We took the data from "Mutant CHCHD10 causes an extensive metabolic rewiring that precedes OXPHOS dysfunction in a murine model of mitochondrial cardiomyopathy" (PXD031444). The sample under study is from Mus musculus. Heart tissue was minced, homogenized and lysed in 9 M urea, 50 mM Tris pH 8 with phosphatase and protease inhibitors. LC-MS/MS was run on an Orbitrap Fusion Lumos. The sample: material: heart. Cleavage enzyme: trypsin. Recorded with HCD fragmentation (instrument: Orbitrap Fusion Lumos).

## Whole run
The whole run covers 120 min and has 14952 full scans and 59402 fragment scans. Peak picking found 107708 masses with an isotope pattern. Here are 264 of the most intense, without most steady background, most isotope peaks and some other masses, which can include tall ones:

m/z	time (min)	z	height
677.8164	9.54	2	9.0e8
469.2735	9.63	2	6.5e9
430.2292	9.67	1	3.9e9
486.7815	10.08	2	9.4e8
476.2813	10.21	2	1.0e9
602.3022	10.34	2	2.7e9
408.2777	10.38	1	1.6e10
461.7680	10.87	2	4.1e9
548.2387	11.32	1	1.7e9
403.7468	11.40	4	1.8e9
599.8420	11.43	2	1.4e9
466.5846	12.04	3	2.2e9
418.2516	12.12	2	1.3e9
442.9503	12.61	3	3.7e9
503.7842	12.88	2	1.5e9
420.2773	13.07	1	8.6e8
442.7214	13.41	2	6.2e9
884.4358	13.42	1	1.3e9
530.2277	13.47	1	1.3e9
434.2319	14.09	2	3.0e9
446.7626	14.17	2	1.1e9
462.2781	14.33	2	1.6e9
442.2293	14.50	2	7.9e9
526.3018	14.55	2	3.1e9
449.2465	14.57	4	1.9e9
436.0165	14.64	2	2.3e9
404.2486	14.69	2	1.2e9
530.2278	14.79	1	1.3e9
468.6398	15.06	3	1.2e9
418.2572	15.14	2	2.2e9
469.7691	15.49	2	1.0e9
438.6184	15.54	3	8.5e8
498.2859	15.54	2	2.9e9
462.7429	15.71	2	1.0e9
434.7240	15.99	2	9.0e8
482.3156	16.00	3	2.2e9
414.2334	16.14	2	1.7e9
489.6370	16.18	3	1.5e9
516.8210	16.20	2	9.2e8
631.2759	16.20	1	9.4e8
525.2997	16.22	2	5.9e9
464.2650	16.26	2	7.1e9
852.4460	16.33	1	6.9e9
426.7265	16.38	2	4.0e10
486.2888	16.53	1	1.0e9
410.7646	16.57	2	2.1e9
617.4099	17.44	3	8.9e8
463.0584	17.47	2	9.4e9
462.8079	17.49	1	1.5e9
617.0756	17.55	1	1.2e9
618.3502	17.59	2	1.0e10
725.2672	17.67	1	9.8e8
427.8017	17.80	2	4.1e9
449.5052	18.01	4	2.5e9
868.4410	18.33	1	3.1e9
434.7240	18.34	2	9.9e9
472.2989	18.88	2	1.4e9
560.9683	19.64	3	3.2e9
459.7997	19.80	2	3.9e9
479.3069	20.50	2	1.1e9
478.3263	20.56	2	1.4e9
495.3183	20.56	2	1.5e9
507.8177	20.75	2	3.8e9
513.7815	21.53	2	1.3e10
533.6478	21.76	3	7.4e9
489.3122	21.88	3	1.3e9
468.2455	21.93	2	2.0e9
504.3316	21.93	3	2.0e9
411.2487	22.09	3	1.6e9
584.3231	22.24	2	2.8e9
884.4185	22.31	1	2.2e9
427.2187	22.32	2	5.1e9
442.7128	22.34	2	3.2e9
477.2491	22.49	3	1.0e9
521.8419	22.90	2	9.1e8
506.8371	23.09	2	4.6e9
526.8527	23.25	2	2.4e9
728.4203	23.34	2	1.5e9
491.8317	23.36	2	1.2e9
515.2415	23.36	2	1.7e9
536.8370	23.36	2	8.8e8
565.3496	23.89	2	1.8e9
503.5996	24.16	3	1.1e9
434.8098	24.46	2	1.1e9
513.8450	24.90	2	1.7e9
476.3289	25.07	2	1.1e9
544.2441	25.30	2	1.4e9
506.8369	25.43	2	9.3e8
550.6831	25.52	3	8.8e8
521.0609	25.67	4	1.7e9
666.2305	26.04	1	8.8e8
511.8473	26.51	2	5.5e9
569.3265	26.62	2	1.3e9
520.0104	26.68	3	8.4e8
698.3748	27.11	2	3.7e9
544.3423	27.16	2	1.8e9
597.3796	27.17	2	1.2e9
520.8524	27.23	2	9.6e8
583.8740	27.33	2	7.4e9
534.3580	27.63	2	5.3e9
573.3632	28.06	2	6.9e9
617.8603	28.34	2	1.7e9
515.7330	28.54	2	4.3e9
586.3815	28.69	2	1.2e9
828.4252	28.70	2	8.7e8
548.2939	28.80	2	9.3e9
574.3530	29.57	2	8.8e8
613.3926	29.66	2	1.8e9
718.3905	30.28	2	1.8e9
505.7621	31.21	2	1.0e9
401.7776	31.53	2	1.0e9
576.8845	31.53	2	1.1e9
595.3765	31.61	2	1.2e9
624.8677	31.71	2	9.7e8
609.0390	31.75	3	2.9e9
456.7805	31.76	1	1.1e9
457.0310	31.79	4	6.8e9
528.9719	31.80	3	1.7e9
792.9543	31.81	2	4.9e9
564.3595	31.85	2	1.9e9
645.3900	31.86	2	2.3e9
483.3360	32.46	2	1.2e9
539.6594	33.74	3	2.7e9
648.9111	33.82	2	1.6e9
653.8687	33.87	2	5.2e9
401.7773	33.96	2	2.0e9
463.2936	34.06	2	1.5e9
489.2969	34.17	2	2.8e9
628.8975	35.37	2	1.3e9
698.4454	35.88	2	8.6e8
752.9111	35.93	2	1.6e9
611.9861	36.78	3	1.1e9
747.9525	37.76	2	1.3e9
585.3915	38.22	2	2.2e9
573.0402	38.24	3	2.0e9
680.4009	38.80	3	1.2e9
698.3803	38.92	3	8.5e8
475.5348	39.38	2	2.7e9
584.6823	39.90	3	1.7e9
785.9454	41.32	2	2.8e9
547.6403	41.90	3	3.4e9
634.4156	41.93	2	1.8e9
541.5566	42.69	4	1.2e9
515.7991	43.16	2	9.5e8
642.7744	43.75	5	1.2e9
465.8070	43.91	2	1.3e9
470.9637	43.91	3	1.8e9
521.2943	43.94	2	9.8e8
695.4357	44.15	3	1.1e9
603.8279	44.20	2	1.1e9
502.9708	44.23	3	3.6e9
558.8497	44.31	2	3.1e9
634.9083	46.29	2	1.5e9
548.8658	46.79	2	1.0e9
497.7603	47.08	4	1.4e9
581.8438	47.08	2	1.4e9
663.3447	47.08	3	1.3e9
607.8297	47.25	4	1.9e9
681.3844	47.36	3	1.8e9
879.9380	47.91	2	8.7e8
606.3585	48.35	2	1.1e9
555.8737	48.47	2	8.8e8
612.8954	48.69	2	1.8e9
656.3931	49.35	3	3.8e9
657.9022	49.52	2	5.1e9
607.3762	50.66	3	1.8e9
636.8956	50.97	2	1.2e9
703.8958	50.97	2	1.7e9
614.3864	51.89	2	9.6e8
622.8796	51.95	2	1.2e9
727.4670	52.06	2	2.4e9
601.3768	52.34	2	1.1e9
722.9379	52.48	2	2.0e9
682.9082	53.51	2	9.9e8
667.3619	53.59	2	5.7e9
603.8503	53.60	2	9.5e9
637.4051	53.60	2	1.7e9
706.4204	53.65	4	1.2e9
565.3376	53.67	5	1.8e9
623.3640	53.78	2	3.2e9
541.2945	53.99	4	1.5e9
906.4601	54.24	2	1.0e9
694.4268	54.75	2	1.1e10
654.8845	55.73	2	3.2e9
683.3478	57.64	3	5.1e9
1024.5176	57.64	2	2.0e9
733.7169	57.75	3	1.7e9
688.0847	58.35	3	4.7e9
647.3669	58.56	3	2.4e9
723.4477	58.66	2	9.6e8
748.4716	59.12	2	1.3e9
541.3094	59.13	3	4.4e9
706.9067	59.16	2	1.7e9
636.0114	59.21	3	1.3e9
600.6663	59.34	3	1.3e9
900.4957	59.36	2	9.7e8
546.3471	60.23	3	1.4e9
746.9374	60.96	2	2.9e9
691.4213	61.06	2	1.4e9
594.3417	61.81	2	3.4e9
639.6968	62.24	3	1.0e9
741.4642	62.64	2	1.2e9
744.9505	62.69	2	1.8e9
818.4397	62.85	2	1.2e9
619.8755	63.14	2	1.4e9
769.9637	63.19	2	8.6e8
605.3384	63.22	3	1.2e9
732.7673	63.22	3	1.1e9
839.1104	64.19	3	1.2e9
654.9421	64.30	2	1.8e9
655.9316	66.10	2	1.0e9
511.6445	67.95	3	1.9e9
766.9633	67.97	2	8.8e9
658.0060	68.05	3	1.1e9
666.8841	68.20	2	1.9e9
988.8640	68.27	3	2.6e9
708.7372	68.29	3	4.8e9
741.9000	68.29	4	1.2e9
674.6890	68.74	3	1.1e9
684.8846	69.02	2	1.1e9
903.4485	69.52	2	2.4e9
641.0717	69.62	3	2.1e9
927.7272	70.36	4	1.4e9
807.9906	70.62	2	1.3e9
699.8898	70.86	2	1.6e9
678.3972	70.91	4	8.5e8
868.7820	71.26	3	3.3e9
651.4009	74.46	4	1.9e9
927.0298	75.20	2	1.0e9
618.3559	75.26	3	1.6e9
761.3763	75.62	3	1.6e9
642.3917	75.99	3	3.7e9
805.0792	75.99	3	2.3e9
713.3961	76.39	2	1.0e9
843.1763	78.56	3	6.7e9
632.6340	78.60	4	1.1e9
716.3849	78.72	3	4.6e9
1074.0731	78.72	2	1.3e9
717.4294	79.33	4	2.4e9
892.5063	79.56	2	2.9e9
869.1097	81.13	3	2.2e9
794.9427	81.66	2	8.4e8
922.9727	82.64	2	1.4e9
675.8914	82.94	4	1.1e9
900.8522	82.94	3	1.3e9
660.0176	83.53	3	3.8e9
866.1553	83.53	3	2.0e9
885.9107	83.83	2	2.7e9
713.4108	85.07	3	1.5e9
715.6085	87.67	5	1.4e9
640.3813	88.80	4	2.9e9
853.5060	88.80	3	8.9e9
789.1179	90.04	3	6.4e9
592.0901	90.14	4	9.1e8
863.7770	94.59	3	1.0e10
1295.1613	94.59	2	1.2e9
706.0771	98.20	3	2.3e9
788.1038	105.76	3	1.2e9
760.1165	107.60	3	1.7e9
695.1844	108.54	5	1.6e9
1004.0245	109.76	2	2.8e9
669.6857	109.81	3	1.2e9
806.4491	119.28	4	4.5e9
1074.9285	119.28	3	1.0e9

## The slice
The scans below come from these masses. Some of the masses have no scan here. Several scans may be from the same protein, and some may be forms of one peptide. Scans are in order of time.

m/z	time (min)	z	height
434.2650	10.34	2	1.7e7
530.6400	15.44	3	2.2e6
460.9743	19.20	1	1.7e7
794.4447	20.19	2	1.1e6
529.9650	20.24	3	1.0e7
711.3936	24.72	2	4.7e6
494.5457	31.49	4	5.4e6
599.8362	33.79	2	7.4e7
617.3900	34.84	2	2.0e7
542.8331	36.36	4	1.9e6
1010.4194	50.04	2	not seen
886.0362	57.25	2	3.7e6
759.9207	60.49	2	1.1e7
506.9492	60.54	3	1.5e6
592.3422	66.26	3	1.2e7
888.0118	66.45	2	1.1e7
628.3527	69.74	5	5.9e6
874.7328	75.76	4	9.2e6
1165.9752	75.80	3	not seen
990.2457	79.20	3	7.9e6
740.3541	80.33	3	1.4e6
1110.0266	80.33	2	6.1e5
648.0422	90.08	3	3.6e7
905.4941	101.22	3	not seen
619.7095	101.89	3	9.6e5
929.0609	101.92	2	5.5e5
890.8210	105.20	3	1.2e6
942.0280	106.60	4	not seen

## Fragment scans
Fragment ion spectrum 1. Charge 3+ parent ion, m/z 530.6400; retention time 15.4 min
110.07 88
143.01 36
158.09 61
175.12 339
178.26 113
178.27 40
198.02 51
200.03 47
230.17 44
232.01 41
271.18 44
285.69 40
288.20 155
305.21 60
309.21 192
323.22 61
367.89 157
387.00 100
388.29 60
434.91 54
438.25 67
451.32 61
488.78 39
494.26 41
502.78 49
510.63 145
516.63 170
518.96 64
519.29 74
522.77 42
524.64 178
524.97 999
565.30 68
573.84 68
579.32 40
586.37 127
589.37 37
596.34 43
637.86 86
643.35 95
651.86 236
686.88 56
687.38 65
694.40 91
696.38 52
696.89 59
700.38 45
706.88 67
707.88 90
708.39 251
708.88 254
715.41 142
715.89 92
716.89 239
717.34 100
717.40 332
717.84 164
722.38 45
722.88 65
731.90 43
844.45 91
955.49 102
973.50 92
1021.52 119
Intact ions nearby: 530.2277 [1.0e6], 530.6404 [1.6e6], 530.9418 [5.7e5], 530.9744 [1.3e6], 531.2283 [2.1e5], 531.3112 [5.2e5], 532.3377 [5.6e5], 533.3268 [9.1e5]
Labelled peaks: [(175.12, "y1 +R"), (288.20, "y2 +L"), (586.37, "y5 +GIQ"), (715.41, "y6 +E"), (844.45, "y7 +E"), (973.50, "y8 +E"), (565.30, "y9(2+) +R"), (309.21, "b2(2+) +[+304.2071]-RR"), (438.25, "b4(2+) +EE"), (502.78, "b5(2+) +E"), (651.86, "b8(2+) +GIQ"), (158.09, "y1-17"), (271.18, "y2-17"), (955.49, "y8-18"), (494.26, "b5-17(2+)"), (522.77, "b6-17(2+)"), (579.32, "b7-17(2+)"), (643.35, "b8-17(2+)"), (524.64, "p-18(3+)"), (524.97, "p-17(3+)"), (305.21, "cleaved tag")]
Plausible peptides:
- [+304.2071]-RREEEGIQLR, probability 0.85
- [+304.2071]-RREEEGLQLR, probability 0.10
These differ only by I and L, which have the same mass.

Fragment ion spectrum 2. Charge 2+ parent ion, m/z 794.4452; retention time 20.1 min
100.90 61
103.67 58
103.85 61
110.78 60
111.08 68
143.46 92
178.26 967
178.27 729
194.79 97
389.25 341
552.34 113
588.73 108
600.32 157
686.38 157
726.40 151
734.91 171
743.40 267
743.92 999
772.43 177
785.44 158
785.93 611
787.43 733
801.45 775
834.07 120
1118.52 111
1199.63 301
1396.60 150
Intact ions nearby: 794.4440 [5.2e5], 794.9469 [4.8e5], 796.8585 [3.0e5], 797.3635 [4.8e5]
Labelled peaks: [(389.25, "y3 +LRT"), (686.38, "y6 +PAE"), (787.43, "y7 +T"), (801.45, "b4"), (1199.63, "b8"), (600.32, "b8(2+)"), (734.91, "b10(2+) +LR"), (726.40, "b10-17(2+)"), (785.44, "p-18(2+)"), (785.93, "p-17(2+)")]
Plausible peptides:
- [+304.2071]-RQPDTPAELRT, probability 0.90

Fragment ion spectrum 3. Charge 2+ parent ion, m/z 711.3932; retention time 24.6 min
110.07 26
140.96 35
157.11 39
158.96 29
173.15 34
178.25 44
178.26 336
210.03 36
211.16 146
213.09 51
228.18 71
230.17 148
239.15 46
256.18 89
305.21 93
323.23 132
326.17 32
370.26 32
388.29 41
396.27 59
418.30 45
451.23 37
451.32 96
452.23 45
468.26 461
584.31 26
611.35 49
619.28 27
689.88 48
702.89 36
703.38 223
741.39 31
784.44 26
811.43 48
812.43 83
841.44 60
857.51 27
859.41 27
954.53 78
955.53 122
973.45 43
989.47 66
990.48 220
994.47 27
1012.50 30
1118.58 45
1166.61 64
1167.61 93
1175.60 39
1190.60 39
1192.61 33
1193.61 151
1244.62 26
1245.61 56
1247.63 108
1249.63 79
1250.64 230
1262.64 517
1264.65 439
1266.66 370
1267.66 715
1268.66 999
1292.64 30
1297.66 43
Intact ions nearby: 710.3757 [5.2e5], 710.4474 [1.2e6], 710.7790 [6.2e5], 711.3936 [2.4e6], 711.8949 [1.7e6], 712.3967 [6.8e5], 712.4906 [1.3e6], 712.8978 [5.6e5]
Labelled peaks: [(451.32, "y1 +K[+304.2071]"), (611.35, "y2 +C[+57.0215]"), (841.44, "y4 +TE"), (954.53, "y5 +I"), (1166.61, "y7 +PD"), (256.18, "b2 +RV"), (468.26, "b4 +PD"), (811.43, "b7 +ITE"), (239.15, "b2-17"), (451.23, "b4-17"), (228.18, "a2"), (305.21, "cleaved tag")]
Plausible peptides:
- RVPDITEC[+57.0215]K[+304.2071], probability 0.75

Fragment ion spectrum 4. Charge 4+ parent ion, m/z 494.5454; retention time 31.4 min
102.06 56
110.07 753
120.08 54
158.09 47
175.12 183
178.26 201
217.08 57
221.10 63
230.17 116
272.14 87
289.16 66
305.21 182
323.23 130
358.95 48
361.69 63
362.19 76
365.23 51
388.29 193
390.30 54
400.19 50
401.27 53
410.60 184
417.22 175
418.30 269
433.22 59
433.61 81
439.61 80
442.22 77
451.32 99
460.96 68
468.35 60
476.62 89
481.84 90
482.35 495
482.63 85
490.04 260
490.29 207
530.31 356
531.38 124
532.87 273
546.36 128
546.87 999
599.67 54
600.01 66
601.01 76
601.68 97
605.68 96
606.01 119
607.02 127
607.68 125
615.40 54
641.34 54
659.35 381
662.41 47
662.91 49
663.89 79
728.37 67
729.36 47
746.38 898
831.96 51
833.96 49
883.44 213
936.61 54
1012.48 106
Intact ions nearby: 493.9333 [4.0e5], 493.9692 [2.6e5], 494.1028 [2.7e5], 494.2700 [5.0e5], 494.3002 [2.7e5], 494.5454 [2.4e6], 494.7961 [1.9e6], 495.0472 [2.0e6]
Labelled peaks: [(175.12, "y1 +R"), (289.16, "y2 +N"), (417.22, "y3 +Q"), (530.31, "y4 +L"), (659.35, "y5 +E"), (746.38, "y6 +S"), (883.44, "y7 +H"), (442.22, "y7(2+)"), (1012.48, "y8 +E"), (418.30, "b1 +[+304.2071]-L"), (531.38, "b2 +L"), (482.35, "b3(2+) +K[+304.2071]"), (546.87, "b4(2+) +E"), (615.40, "b5(2+) +H"), (410.60, "b5(3+)"), (439.61, "b6(3+) +S"), (482.63, "b7(3+) +E"), (601.01, "b10(3+) +LQN"), (158.09, "y1-17"), (272.14, "y2-17"), (400.19, "y3-17"), (641.34, "y5-18"), (728.37, "y6-18"), (729.36, "y6-17"), (433.22, "y7-18(2+)"), (390.30, "a1"), (490.04, "p-18(4+)"), (490.29, "p-17(4+)"), (217.08, "internal SE"), (102.06, "imm E"), (110.07, "imm H"), (305.21, "cleaved tag")]
Plausible peptides:
- [+304.2071]-LLK[+304.2071]EHSELQNR, probability 0.99

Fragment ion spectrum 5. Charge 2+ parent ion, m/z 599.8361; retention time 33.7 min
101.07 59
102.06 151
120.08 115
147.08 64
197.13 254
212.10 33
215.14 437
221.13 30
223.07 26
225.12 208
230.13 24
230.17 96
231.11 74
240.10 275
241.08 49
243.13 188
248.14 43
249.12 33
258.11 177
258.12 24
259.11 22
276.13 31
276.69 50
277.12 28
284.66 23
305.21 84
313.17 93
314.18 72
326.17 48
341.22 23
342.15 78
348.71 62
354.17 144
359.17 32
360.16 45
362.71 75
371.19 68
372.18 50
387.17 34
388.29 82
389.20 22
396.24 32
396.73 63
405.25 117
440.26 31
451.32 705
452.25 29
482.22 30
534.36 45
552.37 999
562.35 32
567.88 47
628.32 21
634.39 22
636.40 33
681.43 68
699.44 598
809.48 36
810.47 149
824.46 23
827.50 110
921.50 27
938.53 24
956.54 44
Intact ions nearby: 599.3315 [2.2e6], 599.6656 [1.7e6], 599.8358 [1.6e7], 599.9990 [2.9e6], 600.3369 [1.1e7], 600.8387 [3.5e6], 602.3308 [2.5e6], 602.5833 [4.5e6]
Labelled peaks: [(451.32, "y1 +K[+304.2071]"), (552.37, "y2 +T"), (699.44, "y3 +F"), (827.50, "y4 +Q"), (956.54, "y5 +E"), (243.13, "b2 +EL"), (372.18, "b3 +E"), (534.36, "y2-18"), (681.43, "y3-18"), (809.48, "y4-18"), (810.47, "y4-17"), (405.25, "y4-18(2+)"), (938.53, "y5-18"), (225.12, "b2-18"), (354.17, "b3-18"), (482.22, "b4-18"), (102.06, "a1"), (215.14, "a2"), (221.13, "internal FT-28"), (231.11, "internal FT-18"), (240.10, "internal EQ-18"), (248.14, "internal QF-28"), (249.12, "internal FT"), (258.11, "internal EQ"), (276.13, "internal QF"), (371.19, "internal LEQ"), (101.07, "imm Q"), (120.08, "imm F"), (305.21, "cleaved tag")]
Plausible peptides:
- ELEQFTK[+304.2071], probability 0.99

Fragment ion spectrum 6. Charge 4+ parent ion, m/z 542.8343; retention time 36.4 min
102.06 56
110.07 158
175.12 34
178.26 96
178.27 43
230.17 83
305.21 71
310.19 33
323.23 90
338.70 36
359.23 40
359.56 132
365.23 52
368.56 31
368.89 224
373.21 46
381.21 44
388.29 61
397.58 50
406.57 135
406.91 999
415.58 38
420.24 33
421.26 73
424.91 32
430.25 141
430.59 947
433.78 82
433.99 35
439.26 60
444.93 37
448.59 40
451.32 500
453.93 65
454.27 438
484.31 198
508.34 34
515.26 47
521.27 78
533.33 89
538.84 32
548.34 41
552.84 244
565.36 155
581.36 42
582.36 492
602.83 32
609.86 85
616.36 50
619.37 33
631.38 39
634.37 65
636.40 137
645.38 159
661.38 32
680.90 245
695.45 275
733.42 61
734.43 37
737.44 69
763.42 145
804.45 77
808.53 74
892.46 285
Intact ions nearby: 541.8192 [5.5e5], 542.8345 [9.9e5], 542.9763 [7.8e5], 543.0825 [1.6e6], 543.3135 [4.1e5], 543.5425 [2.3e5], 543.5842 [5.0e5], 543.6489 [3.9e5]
Labelled peaks: [(451.32, "y1 +K[+304.2071]"), (582.36, "y2 +M"), (695.45, "y3 +I"), (808.53, "y4 +I"), (433.78, "b2(2+) +[+304.2071]-K[+304.2071]E"), (484.31, "b3(2+) +T"), (552.84, "b4(2+) +H"), (368.89, "b4(3+)"), (609.86, "b5(2+) +N"), (406.91, "b5(3+)"), (645.38, "b6(2+) +A"), (430.59, "b6(3+)"), (680.90, "b7(2+) +A"), (454.27, "b7(3+)"), (737.44, "b8(2+) +I"), (102.06, "imm E"), (110.07, "imm H"), (305.21, "cleaved tag")]
Plausible peptides:
- [+304.2071]-K[+304.2071]ETHNAAIIMK[+304.2071], probability 0.99
Looks chimeric with: [+304.2071]-EVTEEVANK[+304.2071], charge 3, m/z 542.98; its peaks: b2 533.33, y2 565.36, b3 634.37, y3 636.40, b4 763.42, b5 892.46

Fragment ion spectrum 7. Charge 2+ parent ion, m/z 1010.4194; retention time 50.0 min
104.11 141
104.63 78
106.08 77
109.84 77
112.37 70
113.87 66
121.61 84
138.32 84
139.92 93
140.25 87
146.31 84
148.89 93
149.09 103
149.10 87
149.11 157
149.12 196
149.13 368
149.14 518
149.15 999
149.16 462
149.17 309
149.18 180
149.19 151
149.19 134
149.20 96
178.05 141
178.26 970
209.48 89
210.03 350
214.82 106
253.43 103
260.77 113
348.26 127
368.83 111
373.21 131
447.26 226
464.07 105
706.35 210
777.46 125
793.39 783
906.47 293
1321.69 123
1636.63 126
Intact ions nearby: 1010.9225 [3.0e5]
Labelled peaks: -
Plausible peptides: not identified

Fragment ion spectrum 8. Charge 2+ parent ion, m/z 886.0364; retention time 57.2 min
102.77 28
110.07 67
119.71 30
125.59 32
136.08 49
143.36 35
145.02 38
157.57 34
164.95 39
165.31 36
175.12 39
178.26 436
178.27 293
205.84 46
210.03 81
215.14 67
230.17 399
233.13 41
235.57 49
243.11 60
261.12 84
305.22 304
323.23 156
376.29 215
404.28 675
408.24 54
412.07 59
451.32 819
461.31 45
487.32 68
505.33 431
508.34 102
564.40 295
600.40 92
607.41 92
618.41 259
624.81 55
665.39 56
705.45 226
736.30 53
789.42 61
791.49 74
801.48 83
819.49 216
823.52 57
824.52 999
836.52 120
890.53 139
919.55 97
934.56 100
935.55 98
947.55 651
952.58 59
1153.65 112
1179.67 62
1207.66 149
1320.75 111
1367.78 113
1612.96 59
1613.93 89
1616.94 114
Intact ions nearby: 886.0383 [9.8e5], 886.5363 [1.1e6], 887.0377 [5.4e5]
Labelled peaks: [(451.32, "y1 +K[+304.2071]"), (564.40, "y2 +I"), (824.52, "y4 +PY"), (952.58, "y5 +Q"), (1153.65, "y7 +SN"), (1367.78, "y9 +TL"), (404.28, "b1 +[+304.2071]-V"), (505.33, "b2 +T"), (618.41, "b3 +L"), (705.45, "b4 +S"), (819.49, "b5 +N"), (947.55, "b6 +Q"), (1207.66, "b8 +PY"), (1320.75, "b9 +I"), (935.55, "y5-17"), (487.32, "b2-18"), (600.40, "b3-18"), (801.48, "b5-18"), (376.29, "a1"), (791.49, "a5"), (919.55, "a6"), (1179.67, "a8"), (215.14, "internal TL"), (233.13, "internal PY-28"), (243.11, "internal NQ"), (261.12, "internal PY"), (136.08, "imm Y"), (305.22, "cleaved tag")]
Plausible peptides:
- [+304.2071]-VTLSNQPYIK[+304.2071], probability 0.99

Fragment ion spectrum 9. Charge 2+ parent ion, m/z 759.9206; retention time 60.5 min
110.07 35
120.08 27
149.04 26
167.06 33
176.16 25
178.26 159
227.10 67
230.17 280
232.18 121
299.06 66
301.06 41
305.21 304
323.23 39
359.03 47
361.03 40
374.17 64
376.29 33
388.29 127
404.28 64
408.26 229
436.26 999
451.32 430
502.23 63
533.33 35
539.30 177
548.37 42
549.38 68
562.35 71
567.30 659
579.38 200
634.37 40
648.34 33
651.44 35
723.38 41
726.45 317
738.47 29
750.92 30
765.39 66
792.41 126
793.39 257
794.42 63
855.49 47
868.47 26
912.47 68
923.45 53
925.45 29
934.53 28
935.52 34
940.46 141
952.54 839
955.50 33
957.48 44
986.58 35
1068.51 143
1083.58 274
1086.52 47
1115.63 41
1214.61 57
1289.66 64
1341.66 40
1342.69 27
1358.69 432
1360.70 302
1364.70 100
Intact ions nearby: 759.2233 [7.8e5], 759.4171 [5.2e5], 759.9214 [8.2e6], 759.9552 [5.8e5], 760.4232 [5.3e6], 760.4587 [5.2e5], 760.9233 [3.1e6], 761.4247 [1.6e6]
Labelled peaks: [(451.32, "y1 +K[+304.2071]"), (579.38, "y2 +Q"), (726.45, "y3 +F"), (855.49, "y4 +E"), (952.54, "y5 +P"), (1083.58, "y6 +M"), (436.26, "b1 +[+304.2071]-M"), (567.30, "b2 +M"), (793.39, "b4 +PE"), (940.46, "b5 +F"), (1068.51, "b6 +Q"), (562.35, "y2-17"), (934.53, "y5-18"), (935.52, "y5-17"), (408.26, "a1"), (539.30, "a2"), (765.39, "a4"), (912.47, "a5"), (750.92, "p-18(2+)"), (227.10, "internal PE"), (374.17, "internal PEF"), (502.23, "internal PEFQ"), (120.08, "imm F"), (305.21, "cleaved tag")]
Plausible peptides:
- [+304.2071]-MMPEFQK[+304.2071], probability 0.99

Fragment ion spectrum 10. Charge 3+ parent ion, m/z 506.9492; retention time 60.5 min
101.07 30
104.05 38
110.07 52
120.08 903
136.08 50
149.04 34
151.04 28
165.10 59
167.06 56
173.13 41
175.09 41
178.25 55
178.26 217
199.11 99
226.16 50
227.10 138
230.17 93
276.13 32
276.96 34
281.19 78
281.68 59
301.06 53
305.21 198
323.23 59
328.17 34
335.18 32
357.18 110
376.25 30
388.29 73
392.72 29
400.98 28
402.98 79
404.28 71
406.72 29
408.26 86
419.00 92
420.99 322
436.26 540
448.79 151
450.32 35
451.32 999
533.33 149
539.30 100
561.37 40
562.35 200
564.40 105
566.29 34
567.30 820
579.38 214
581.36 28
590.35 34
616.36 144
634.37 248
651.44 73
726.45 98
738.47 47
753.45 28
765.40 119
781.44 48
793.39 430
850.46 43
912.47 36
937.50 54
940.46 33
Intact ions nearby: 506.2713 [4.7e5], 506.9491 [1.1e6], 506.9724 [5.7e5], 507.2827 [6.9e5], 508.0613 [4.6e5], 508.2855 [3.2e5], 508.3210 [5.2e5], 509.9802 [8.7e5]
The same neutral mass as scan 9, at another charge and at about the same time. Recurring here: that scan's b1, b2, b4, b5, y1, y2 and y3.
Labelled peaks: [(451.32, "y1 +K[+304.2071]"), (226.16, "y1(2+)"), (579.38, "y2 +Q"), (726.45, "y3 +F"), (436.26, "b1 +[+304.2071]-M"), (567.30, "b2 +M"), (793.39, "b4 +PE"), (940.46, "b5 +F"), (561.37, "y2-18"), (562.35, "y2-17"), (281.68, "y2-17(2+)"), (408.26, "a1"), (539.30, "a2"), (765.40, "a4"), (912.47, "a5"), (199.11, "internal PE-28"), (227.10, "internal PE"), (276.13, "internal FQ"), (101.07, "imm Q"), (104.05, "imm M"), (120.08, "imm F"), (305.21, "cleaved tag")]
Plausible peptides:
- [+304.2071]-MMPEFQK[+304.2071], probability 0.95

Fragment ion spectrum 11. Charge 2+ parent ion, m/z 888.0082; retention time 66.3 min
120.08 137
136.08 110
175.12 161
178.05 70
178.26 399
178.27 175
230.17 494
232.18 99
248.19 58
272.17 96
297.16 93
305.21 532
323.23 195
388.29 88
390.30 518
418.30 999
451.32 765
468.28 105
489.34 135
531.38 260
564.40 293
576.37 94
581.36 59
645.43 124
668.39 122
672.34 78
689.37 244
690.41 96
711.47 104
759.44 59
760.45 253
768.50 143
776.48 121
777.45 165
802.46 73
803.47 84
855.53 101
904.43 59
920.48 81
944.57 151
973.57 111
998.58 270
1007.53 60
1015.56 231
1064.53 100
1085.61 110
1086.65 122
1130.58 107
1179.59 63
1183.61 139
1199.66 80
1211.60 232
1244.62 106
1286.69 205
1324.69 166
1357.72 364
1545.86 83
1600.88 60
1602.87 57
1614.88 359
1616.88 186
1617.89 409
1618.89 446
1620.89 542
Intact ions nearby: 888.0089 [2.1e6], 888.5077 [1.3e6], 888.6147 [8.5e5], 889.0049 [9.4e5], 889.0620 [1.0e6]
Labelled peaks: [(175.12, "y1 +R"), (689.37, "y6"), (802.46, "y7 +L"), (998.58, "y9 +PV"), (1085.61, "y10 +S"), (1199.66, "y11 +N"), (1286.69, "y12 +S"), (1357.72, "y13 +A"), (418.30, "b1 +[+304.2071]-L"), (489.34, "b2 +A"), (576.37, "b3 +S"), (690.41, "b4 +N"), (777.45, "b5 +S"), (973.57, "b7 +PV"), (1086.65, "b8 +L"), (672.34, "y6-17"), (759.44, "b5-18"), (390.30, "a1"), (297.16, "internal PQA"), (120.08, "imm F"), (305.21, "cleaved tag")]
Plausible peptides:
- [+304.2071]-LASNSPVLPQAFAR, probability 0.99

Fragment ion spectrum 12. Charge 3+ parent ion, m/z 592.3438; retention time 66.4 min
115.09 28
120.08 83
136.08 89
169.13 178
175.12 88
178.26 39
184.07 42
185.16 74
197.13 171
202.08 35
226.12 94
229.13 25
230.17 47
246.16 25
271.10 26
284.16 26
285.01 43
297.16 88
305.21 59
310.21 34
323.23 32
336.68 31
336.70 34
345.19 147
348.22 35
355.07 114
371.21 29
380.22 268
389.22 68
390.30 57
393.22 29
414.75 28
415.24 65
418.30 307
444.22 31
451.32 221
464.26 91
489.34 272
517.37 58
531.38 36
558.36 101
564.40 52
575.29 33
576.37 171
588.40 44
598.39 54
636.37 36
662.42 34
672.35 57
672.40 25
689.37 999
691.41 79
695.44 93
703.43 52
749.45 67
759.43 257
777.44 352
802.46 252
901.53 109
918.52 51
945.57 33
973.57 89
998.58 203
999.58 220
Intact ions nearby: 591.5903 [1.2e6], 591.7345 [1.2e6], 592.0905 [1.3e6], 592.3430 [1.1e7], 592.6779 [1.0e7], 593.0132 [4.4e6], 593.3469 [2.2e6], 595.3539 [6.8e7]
The same neutral mass as scan 11, in a different charge state and at about the same time. Shared peaks include scan 11's b2, b3, b5, b7, y1, y6, y7 and y9.
Labelled peaks: [(175.12, "y1 +R"), (246.16, "y2 +A"), (393.22, "y3 +F"), (464.26, "y4 +A"), (689.37, "y6 +PQ"), (345.19, "y6(2+)"), (802.46, "y7 +L"), (901.53, "y8 +V"), (998.58, "y9 +P"), (418.30, "b1 +[+304.2071]-L"), (489.34, "b2 +A"), (576.37, "b3 +S"), (777.44, "b5 +NS"), (973.57, "b7 +PV"), (229.13, "y2-17"), (575.29, "y5-17"), (672.35, "y6-17"), (336.68, "y6-17(2+)"), (558.36, "b3-18"), (672.40, "b4-18"), (759.43, "b5-18"), (390.30, "a1"), (749.45, "a5"), (945.57, "a7"), (169.13, "internal PV-28"), (184.07, "internal SN-18"), (197.13, "internal PV"), (202.08, "internal SN"), (226.12, "internal PQ"), (284.16, "internal SPV"), (297.16, "internal PQA"), (310.21, "internal PVL"), (444.22, "internal PQAF"), (120.08, "imm F"), (305.21, "cleaved tag"), (999.58, "y9 M+1")]
Plausible peptides:
- [+304.2071]-LASNSPVLPQAFAR, probability 0.99

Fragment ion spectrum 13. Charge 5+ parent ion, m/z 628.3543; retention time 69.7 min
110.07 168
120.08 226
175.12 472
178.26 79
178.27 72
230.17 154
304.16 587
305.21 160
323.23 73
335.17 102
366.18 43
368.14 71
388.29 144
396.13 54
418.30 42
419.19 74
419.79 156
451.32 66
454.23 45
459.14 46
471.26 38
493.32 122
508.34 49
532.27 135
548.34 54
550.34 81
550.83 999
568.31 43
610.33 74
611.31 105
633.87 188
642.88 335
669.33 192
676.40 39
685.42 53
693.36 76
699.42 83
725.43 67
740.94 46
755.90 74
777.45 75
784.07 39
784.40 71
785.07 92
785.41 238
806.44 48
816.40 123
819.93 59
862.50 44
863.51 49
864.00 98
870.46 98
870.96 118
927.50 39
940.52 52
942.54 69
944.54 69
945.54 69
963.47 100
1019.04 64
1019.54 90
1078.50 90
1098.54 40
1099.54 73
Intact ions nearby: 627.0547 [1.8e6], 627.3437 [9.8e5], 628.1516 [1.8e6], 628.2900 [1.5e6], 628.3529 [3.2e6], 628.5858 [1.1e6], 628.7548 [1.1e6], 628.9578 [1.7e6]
Labelled peaks: [(175.12, "y1 +R"), (304.16, "y2 +E"), (419.19, "y3 +D"), (532.27, "y4 +L"), (669.33, "y5 +H"), (335.17, "y5(2+)"), (816.40, "y6 +F"), (963.47, "y7 +F"), (1078.50, "y8 +D"), (755.90, "y9(2+) +K[+304.2071]"), (819.93, "y10(2+) +Q"), (870.46, "y11(2+) +T"), (1019.04, "y14(2+) +PSL"), (419.79, "b2(2+) +[+304.2071]-TK[+304.2071]"), (493.32, "b3(2+) +F"), (550.83, "b4(2+) +D"), (642.88, "b6(2+) +PS"), (699.42, "b7(2+) +L"), (725.43, "b11(3+)"), (633.87, "b6-18(2+)"), (740.94, "b8-18(2+)"), (366.18, "internal HLD"), (548.34, "internal K[+304.2071]D"), (676.40, "internal QK[+304.2071]D"), (777.45, "internal TQK[+304.2071]D"), (110.07, "imm H"), (120.08, "imm F"), (305.21, "cleaved tag"), (870.96, "y11(2+) M+1"), (1019.54, "y14(2+) M+1")]
Plausible peptides:
- [+304.2071]-TK[+304.2071]FDPSLTQK[+304.2071]DFFHLDER isolated at M+1, probability 0.99

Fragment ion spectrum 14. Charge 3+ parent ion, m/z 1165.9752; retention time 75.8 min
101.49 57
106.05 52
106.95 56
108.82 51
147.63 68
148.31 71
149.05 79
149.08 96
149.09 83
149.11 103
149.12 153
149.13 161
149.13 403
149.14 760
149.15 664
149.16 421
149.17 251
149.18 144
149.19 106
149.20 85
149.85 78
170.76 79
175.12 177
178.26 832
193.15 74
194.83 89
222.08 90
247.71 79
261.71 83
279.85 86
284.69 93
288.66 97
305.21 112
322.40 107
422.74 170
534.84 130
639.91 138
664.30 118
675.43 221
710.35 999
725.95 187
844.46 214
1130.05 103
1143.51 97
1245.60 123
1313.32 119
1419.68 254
Labelled peaks: [(175.12, "y1 +R"), (844.46, "y7"), (422.74, "y7(2+)"), (1419.68, "y12"), (710.35, "y12(2+)"), (534.84, "b4(2+)"), (639.91, "b6(2+) +PL"), (675.43, "b7(2+) +A"), (725.95, "b8(2+) +T"), (305.21, "cleaved tag")]
Plausible peptides:
- [+304.2071]-YK[+304.2071]PAPLATLPSTLDPAEYDVSPETRR, probability 0.90

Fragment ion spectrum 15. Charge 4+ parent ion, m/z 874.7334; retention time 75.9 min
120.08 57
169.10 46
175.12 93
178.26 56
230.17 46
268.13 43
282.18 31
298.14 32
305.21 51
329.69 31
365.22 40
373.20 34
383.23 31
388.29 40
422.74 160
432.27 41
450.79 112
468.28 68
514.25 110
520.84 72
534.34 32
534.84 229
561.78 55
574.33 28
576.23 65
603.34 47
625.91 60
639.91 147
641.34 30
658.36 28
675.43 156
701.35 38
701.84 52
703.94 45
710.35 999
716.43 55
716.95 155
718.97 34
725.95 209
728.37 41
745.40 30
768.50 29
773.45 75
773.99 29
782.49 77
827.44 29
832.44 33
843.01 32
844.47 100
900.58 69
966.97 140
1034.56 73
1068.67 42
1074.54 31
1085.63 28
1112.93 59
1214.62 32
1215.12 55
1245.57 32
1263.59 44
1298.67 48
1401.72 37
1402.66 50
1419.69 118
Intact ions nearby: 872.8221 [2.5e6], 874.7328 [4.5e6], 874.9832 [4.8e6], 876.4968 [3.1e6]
Same neutral mass as scan 14, in a different charge state and at about the same time. Shared peaks include scan 14's b6(2+), b7(2+), b8(2+), y1, y7, y7(2+), y12 and y12(2+).
Labelled peaks: [(175.12, "y1 +R"), (432.27, "y3 +TR"), (658.36, "y5 +PE"), (329.69, "y5(2+)"), (745.40, "y6 +S"), (373.20, "y6(2+)"), (844.47, "y7 +V"), (422.74, "y7(2+)"), (561.78, "y9(2+) +YD"), (1419.69, "y12 +PAE"), (710.35, "y12(2+)"), (966.97, "y17(2+)"), (1214.62, "y22(2+)"), (1298.67, "y24(2+) +PA"), (468.28, "b1 +[+304.2071]-Y"), (900.58, "b2 +K[+304.2071]"), (450.79, "b2(2+)"), (1068.67, "b4 +PA"), (534.84, "b4(2+)"), (639.91, "b6(2+) +PL"), (675.43, "b7(2+) +A"), (725.95, "b8(2+) +T"), (782.49, "b9(2+) +L"), (641.34, "y5-17"), (728.37, "y6-17"), (827.44, "y7-17"), (1402.66, "y12-17"), (701.35, "y12-18(2+)"), (701.84, "y12-17(2+)"), (716.95, "b8-18(2+)"), (169.10, "internal PA"), (282.18, "internal APL"), (298.14, "internal PAE"), (383.23, "internal PLAT"), (514.25, "internal PSTLD"), (576.23, "internal PAEYD"), (305.21, "cleaved tag"), (1215.12, "y22(2+) M+1")]
Plausible peptides:
- [+304.2071]-YK[+304.2071]PAPLATLPSTLDPAEYDVSPETRR, probability 0.99

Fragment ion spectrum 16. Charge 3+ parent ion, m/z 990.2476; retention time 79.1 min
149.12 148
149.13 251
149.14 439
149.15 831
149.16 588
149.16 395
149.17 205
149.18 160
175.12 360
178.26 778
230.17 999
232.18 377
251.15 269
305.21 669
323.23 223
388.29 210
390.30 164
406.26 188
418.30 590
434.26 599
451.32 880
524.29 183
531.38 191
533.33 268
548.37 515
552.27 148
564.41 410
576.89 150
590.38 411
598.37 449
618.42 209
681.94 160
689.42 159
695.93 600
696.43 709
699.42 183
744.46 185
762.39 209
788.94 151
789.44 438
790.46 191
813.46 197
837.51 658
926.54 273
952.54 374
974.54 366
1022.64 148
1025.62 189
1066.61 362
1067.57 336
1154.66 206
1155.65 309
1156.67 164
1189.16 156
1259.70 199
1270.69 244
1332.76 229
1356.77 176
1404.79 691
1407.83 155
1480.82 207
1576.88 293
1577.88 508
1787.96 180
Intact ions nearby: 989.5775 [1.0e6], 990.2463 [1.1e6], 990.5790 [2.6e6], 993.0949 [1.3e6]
Labelled peaks: [(175.12, "y1 +R"), (598.37, "y6"), (699.42, "y7 +T"), (813.46, "y8 +N"), (926.54, "y9 +I"), (1025.62, "y10 +V"), (1154.66, "y11 +E"), (1576.88, "y15"), (788.94, "y15(2+)"), (1787.96, "y17 +PN"), (418.30, "b1 +[+304.2071]-L"), (531.38, "b2 +L"), (618.42, "b3 +S"), (590.38, "b5(2+) +K[+304.2071]E"), (695.93, "b7(2+) +PN"), (744.46, "b8(2+) +P"), (390.30, "a1"), (552.27, "internal PPIDE"), (305.21, "cleaved tag"), (696.43, "b7(2+) M+1"), (789.44, "y15(2+) M+1"), (1155.65, "y11 M+1"), (1577.88, "y15 M+1")]
Plausible peptides:
- [+304.2071]-LLSK[+304.2071]EPNPPIDEVINTPGVVAR isolated at M+2, probability 0.99

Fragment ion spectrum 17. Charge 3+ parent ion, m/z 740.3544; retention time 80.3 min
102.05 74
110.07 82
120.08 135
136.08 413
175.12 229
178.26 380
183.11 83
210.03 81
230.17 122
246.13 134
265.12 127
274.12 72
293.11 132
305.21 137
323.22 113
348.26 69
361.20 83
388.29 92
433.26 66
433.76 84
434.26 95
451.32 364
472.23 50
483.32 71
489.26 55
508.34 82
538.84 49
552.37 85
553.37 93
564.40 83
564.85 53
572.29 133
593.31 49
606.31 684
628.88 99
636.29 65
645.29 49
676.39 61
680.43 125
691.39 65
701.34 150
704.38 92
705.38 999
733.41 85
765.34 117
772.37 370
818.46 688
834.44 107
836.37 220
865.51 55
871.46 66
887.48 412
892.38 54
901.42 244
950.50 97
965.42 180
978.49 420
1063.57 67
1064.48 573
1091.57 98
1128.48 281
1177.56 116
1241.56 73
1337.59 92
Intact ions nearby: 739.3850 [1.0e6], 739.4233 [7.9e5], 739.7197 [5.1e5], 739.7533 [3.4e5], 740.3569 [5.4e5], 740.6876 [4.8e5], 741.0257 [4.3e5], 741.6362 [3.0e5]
Labelled peaks: [(175.12, "y1 +R"), (361.20, "y2 +W"), (489.26, "y3 +Q"), (636.29, "y4 +M[+15.9949]"), (765.34, "y5 +E"), (836.37, "y6 +A"), (965.42, "y7 +E"), (1128.48, "y8 +Y"), (1241.56, "y9 +I"), (434.26, "b1 +[+304.2071]-E"), (606.31, "b3 +GD"), (705.38, "b4 +V"), (818.46, "b5 +L"), (978.49, "b6 +C[+57.0215]"), (1091.57, "b7 +I"), (472.23, "y3-17"), (572.29, "y4-64"), (701.34, "y5-64"), (772.37, "y6-64"), (901.42, "y7-64"), (1064.48, "y8-64"), (1177.56, "y9-64"), (1337.59, "y10-64"), (950.50, "a6"), (1063.57, "a7"), (246.13, "internal LC[+57.0215]-28"), (265.12, "internal YE-28"), (274.12, "internal LC[+57.0215]"), (293.11, "internal YE"), (102.05, "imm E"), (136.08, "imm Y"), (305.21, "cleaved tag")]
Plausible peptides:
- [+304.2071]-EGDVLC[+57.0215]IYEAEM[+15.9949]QWR, probability 0.99

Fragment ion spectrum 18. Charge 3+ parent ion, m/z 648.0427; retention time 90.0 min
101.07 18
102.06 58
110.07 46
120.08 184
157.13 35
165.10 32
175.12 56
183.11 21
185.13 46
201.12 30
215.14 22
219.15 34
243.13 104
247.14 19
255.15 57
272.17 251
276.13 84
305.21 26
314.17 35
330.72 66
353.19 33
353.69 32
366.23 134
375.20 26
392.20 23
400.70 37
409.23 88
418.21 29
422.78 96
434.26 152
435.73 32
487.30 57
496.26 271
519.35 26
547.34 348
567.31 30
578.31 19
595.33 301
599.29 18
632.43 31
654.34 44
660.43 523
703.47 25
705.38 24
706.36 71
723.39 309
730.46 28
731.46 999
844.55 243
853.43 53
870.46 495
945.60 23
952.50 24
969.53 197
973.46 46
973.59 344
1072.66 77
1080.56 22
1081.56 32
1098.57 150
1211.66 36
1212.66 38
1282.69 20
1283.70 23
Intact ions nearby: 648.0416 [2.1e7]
Labelled peaks: [(175.12, "y1 +R"), (272.17, "y2 +P"), (409.23, "y3 +H"), (496.26, "y4 +S"), (595.33, "y5 +V"), (723.39, "y6 +Q"), (870.46, "y7 +F"), (435.73, "y7(2+)"), (969.53, "y8 +V"), (1098.57, "y9 +E"), (1211.66, "y10 +L"), (1282.69, "y11 +A"), (434.26, "b1 +[+304.2071]-E"), (547.34, "b2 +L"), (660.43, "b3 +L"), (731.46, "b4 +A"), (844.55, "b5 +L"), (973.59, "b6 +E"), (1072.66, "b7 +V"), (255.15, "y2-17"), (392.20, "y3-17"), (578.31, "y5-17"), (705.38, "y6-18"), (706.36, "y6-17"), (353.19, "y6-18(2+)"), (353.69, "y6-17(2+)"), (853.43, "y7-17"), (952.50, "y8-17"), (1080.56, "y9-18"), (519.35, "a2"), (632.43, "a3"), (703.47, "a4"), (945.60, "a6"), (157.13, "internal LA-28"), (185.13, "internal LA"), (215.14, "internal LE-28"), (219.15, "internal VF-28"), (243.13, "internal LE"), (247.14, "internal VF"), (276.13, "internal FQ"), (314.17, "internal ALE"), (375.20, "internal VFQ"), (101.07, "imm Q"), (102.06, "imm E"), (110.07, "imm H"), (120.08, "imm F"), (305.21, "cleaved tag"), (1212.66, "y10 M+1"), (1283.70, "y11 M+1")]
Plausible peptides:
- [+304.2071]-ELLALEVFQVSHPR, probability 0.99

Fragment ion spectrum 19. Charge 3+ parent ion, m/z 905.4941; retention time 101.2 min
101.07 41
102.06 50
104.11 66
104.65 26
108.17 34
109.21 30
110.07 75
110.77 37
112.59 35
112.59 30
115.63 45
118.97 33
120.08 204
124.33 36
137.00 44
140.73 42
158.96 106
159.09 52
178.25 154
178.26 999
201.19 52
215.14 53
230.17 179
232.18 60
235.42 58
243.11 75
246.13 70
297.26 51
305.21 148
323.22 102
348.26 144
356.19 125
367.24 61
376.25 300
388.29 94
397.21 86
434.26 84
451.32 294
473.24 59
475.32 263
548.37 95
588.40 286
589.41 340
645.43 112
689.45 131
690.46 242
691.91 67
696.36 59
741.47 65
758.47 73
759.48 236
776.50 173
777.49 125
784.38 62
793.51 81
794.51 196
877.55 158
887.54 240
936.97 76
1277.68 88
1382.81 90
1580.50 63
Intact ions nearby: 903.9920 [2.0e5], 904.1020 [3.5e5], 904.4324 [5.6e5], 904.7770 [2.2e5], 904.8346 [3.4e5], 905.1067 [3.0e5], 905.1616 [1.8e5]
Labelled peaks: -
Plausible peptides: no peptide assigned

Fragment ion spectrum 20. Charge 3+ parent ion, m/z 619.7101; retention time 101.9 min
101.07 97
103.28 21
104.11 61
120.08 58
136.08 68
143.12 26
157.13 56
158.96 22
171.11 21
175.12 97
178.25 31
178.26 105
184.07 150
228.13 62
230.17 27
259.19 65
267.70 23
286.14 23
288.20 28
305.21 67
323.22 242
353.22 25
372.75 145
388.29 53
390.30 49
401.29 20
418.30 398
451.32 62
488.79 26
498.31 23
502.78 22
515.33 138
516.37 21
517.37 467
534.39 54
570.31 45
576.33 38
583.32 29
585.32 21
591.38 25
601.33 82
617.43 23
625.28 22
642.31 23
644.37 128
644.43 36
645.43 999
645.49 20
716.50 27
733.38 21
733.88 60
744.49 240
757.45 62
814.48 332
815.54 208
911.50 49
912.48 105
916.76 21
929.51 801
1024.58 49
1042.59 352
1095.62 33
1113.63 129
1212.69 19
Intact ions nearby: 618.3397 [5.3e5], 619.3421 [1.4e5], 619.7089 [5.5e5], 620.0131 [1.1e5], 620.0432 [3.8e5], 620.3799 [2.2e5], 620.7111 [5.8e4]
Labelled peaks: [(175.12, "y1 +R"), (288.20, "y2 +L"), (401.29, "y3 +I"), (515.33, "y4 +N"), (644.37, "y5 +E"), (757.45, "y6 +L"), (814.48, "y7 +G"), (929.51, "y8 +N[+0.9840]"), (1042.59, "y9 +L"), (1113.63, "y10 +A"), (1212.69, "y11 +V"), (418.30, "b1 +[+304.2071]-I"), (517.37, "b2 +V"), (645.43, "b3 +Q"), (744.49, "b4 +V"), (498.31, "y4-17"), (911.50, "y8-18"), (912.48, "y8-17"), (1024.58, "y9-18"), (1095.62, "y10-18"), (390.30, "a1"), (617.43, "a3"), (716.50, "a4"), (143.12, "internal VA-28"), (171.11, "internal VA"), (228.13, "internal VQ"), (286.14, "internal LN[+0.9840]G"), (101.07, "imm Q"), (305.21, "cleaved tag")]
Plausible peptides:
- [+304.2071]-IVQVALN[+0.9840]GLENILR, probability 0.99

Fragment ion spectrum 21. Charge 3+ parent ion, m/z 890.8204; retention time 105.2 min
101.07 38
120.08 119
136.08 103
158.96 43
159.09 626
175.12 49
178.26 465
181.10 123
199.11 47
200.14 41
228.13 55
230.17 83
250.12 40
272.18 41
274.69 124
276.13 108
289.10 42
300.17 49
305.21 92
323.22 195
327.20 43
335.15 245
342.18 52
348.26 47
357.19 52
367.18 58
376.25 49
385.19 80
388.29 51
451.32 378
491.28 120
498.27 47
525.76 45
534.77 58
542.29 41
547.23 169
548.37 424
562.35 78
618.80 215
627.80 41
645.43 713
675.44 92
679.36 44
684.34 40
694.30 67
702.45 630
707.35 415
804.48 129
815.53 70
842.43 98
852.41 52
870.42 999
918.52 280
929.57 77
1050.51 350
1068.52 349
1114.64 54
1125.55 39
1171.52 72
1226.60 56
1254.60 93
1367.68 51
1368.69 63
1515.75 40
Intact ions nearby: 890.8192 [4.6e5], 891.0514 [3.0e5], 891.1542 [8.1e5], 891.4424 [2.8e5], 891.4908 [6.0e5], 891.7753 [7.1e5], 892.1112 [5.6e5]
Labelled peaks: [(451.32, "y1 +K[+304.2071]"), (548.37, "y2 +P"), (274.69, "y2(2+)"), (645.43, "y3 +P"), (323.22, "y3(2+)"), (702.45, "y4 +G"), (815.53, "y5 +L"), (929.57, "y6 +N"), (376.25, "b1 +[+304.2071]-A"), (491.28, "b2 +D"), (707.35, "b4 +SE"), (870.42, "b5 +Y"), (1068.52, "b7 +PT"), (1254.60, "b8 +W"), (1367.68, "b9 +L"), (852.41, "b5-18"), (1050.51, "b7-18"), (348.26, "a1"), (679.36, "a4"), (842.43, "a5"), (1226.60, "a8"), (181.10, "internal PT-18"), (199.11, "internal PT"), (200.14, "internal QV-28"), (228.13, "internal QV"), (272.18, "internal WL-28"), (276.13, "internal FQ"), (300.17, "internal WL"), (327.20, "internal VNL"), (342.18, "internal QVN"), (367.18, "internal PTW-18"), (385.19, "internal PTW"), (498.27, "internal PTWL"), (101.07, "imm Q"), (120.08, "imm F"), (136.08, "imm Y"), (159.09, "imm W"), (305.21, "cleaved tag"), (1368.69, "b9 M+1")]
Plausible peptides:
- [+304.2071]-ADSEYPTWLFQVNLGPPK[+304.2071], probability 0.99
Looks chimeric with: [+304.2071]-SLGIENPVC[+57.0215]QVSNYLFPDC[+57.0215]R, charge 3, m/z 891.44; its peaks: y1 175.12, y2 335.15, y4 547.23, b3 562.35, b4 675.44, y5 694.30, b5 804.48, b6 918.52, b8 1114.64, y9 1171.52

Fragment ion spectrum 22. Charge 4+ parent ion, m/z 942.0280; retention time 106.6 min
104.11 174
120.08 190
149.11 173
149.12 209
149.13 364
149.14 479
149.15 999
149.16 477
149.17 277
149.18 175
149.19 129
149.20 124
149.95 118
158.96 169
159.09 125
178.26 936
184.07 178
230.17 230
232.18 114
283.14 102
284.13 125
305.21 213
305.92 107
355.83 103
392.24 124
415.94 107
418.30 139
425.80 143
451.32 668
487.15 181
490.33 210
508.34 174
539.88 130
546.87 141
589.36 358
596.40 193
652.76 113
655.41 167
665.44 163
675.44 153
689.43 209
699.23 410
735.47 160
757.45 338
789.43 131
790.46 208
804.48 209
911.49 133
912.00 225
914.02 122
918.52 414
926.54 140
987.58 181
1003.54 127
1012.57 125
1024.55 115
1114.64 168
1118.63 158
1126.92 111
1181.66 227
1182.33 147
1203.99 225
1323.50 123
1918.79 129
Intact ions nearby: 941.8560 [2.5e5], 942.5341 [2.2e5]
Labelled peaks: [(451.32, "y1 +K[+304.2071]"), (508.34, "y2 +G"), (655.41, "y3 +F"), (418.30, "b1 +[+304.2071]-L"), (425.80, "b2(2+) +K[+304.2071]"), (490.33, "b3(2+) +E"), (546.87, "b4(2+) +I"), (596.40, "b5(2+) +V"), (689.43, "b7(2+) +AD"), (790.46, "b9(2+) +SD"), (120.08, "imm F"), (305.21, "cleaved tag")]
Plausible peptides:
- [+304.2071]-LK[+304.2071]EIVADSDVM[+15.9949]LK[+304.2071]EGYENFFGK[+304.2071], probability 0.99

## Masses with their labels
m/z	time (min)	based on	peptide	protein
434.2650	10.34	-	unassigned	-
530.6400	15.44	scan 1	[+304.2071]-RREEEGIQLR	Kpna1 (or a close relative)
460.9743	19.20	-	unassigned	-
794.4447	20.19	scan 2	[+304.2071]-RQPDTPAELRT	Gstz1
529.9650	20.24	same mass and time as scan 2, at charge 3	[+304.2071]-RQPDTPAELRT	Gstz1
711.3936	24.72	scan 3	RVPDITEC[+57.0215]K[+304.2071] (uncertain)	Ndufb10, if the peptide is right
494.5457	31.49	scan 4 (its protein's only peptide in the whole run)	[+304.2071]-LLK[+304.2071]EHSELQNR	Bcap29 (rests on one peptide)
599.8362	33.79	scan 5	ELEQFTK[+304.2071]	Ndufb10
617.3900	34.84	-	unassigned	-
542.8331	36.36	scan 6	[+304.2071]-K[+304.2071]ETHNAAIIMK[+304.2071]	Gmfb
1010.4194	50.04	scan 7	unassigned	-
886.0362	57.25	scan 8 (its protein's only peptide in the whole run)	[+304.2071]-VTLSNQPYIK[+304.2071]	Thy1 (rests on one peptide)
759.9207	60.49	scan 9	[+304.2071]-MMPEFQK[+304.2071]	Nt5c3a
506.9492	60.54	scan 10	[+304.2071]-MMPEFQK[+304.2071]	Nt5c3a
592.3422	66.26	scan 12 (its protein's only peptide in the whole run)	[+304.2071]-LASNSPVLPQAFAR	Psmd9 (rests on one peptide)
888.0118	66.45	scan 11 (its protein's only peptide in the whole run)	[+304.2071]-LASNSPVLPQAFAR	Psmd9 (rests on one peptide)
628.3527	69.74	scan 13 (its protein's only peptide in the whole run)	[+304.2071]-TK[+304.2071]FDPSLTQK[+304.2071]DFFHLDER isolated at M+1	Serpinf2 (rests on one peptide)
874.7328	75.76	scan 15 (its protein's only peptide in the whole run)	[+304.2071]-YK[+304.2071]PAPLATLPSTLDPAEYDVSPETRR	Ndufb4 (rests on one peptide)
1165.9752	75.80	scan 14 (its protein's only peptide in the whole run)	[+304.2071]-YK[+304.2071]PAPLATLPSTLDPAEYDVSPETRR	Ndufb4 (rests on one peptide)
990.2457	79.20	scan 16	[+304.2071]-LLSK[+304.2071]EPNPPIDEVINTPGVVAR isolated at M+2	Kpna1
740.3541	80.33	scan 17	[+304.2071]-EGDVLC[+57.0215]IYEAEM[+15.9949]QWR	Ndufb10
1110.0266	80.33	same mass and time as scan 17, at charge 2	[+304.2071]-EGDVLC[+57.0215]IYEAEM[+15.9949]QWR	Ndufb10
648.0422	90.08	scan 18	[+304.2071]-ELLALEVFQVSHPR	Gstz1
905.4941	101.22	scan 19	unassigned	-
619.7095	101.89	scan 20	[+304.2071]-IVQVALN[+0.9840]GLENILR	Kpna1 (or a close relative)
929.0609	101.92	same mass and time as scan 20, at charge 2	[+304.2071]-IVQVALN[+0.9840]GLENILR	Kpna1 (or a close relative)
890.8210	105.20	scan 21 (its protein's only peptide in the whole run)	[+304.2071]-ADSEYPTWLFQVNLGPPK[+304.2071]	Mrpl54 (rests on one peptide)
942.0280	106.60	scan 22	[+304.2071]-LK[+304.2071]EIVADSDVM[+15.9949]LK[+304.2071]EGYENFFGK[+304.2071]	Nt5c3a

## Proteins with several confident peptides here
- Scans 1, 16 and 20: 3 peptides of Importin subunit alpha-5 (Kpna1, Q60960). These scans cover residues 27-36, 109-130 and 439-452 of its 538 residues. 2 of the peptides could also come from a close relative.
- Scans 2 and 18: 2 peptides of Maleylacetoacetate isomerase (Gstz1, Q9WVL0). These scans cover residues 192-216 of its 216 residues.
- Scans 5 and 17: 2 peptides of NADH dehydrogenase [ubiquinone] 1 beta subcomplex subunit 10 (Ndufb10, Q9DCS9). These scans cover residues 79-93 and 128-134 of its 176 residues. Scan 3 may belong here too.
- Scans 9, 10 and 22: 2 peptides of Cytosolic 5'-nucleotidase 3A (Nt5c3a, Q9D020). These scans cover residues 46-52 and 165-186 of its 331 residues.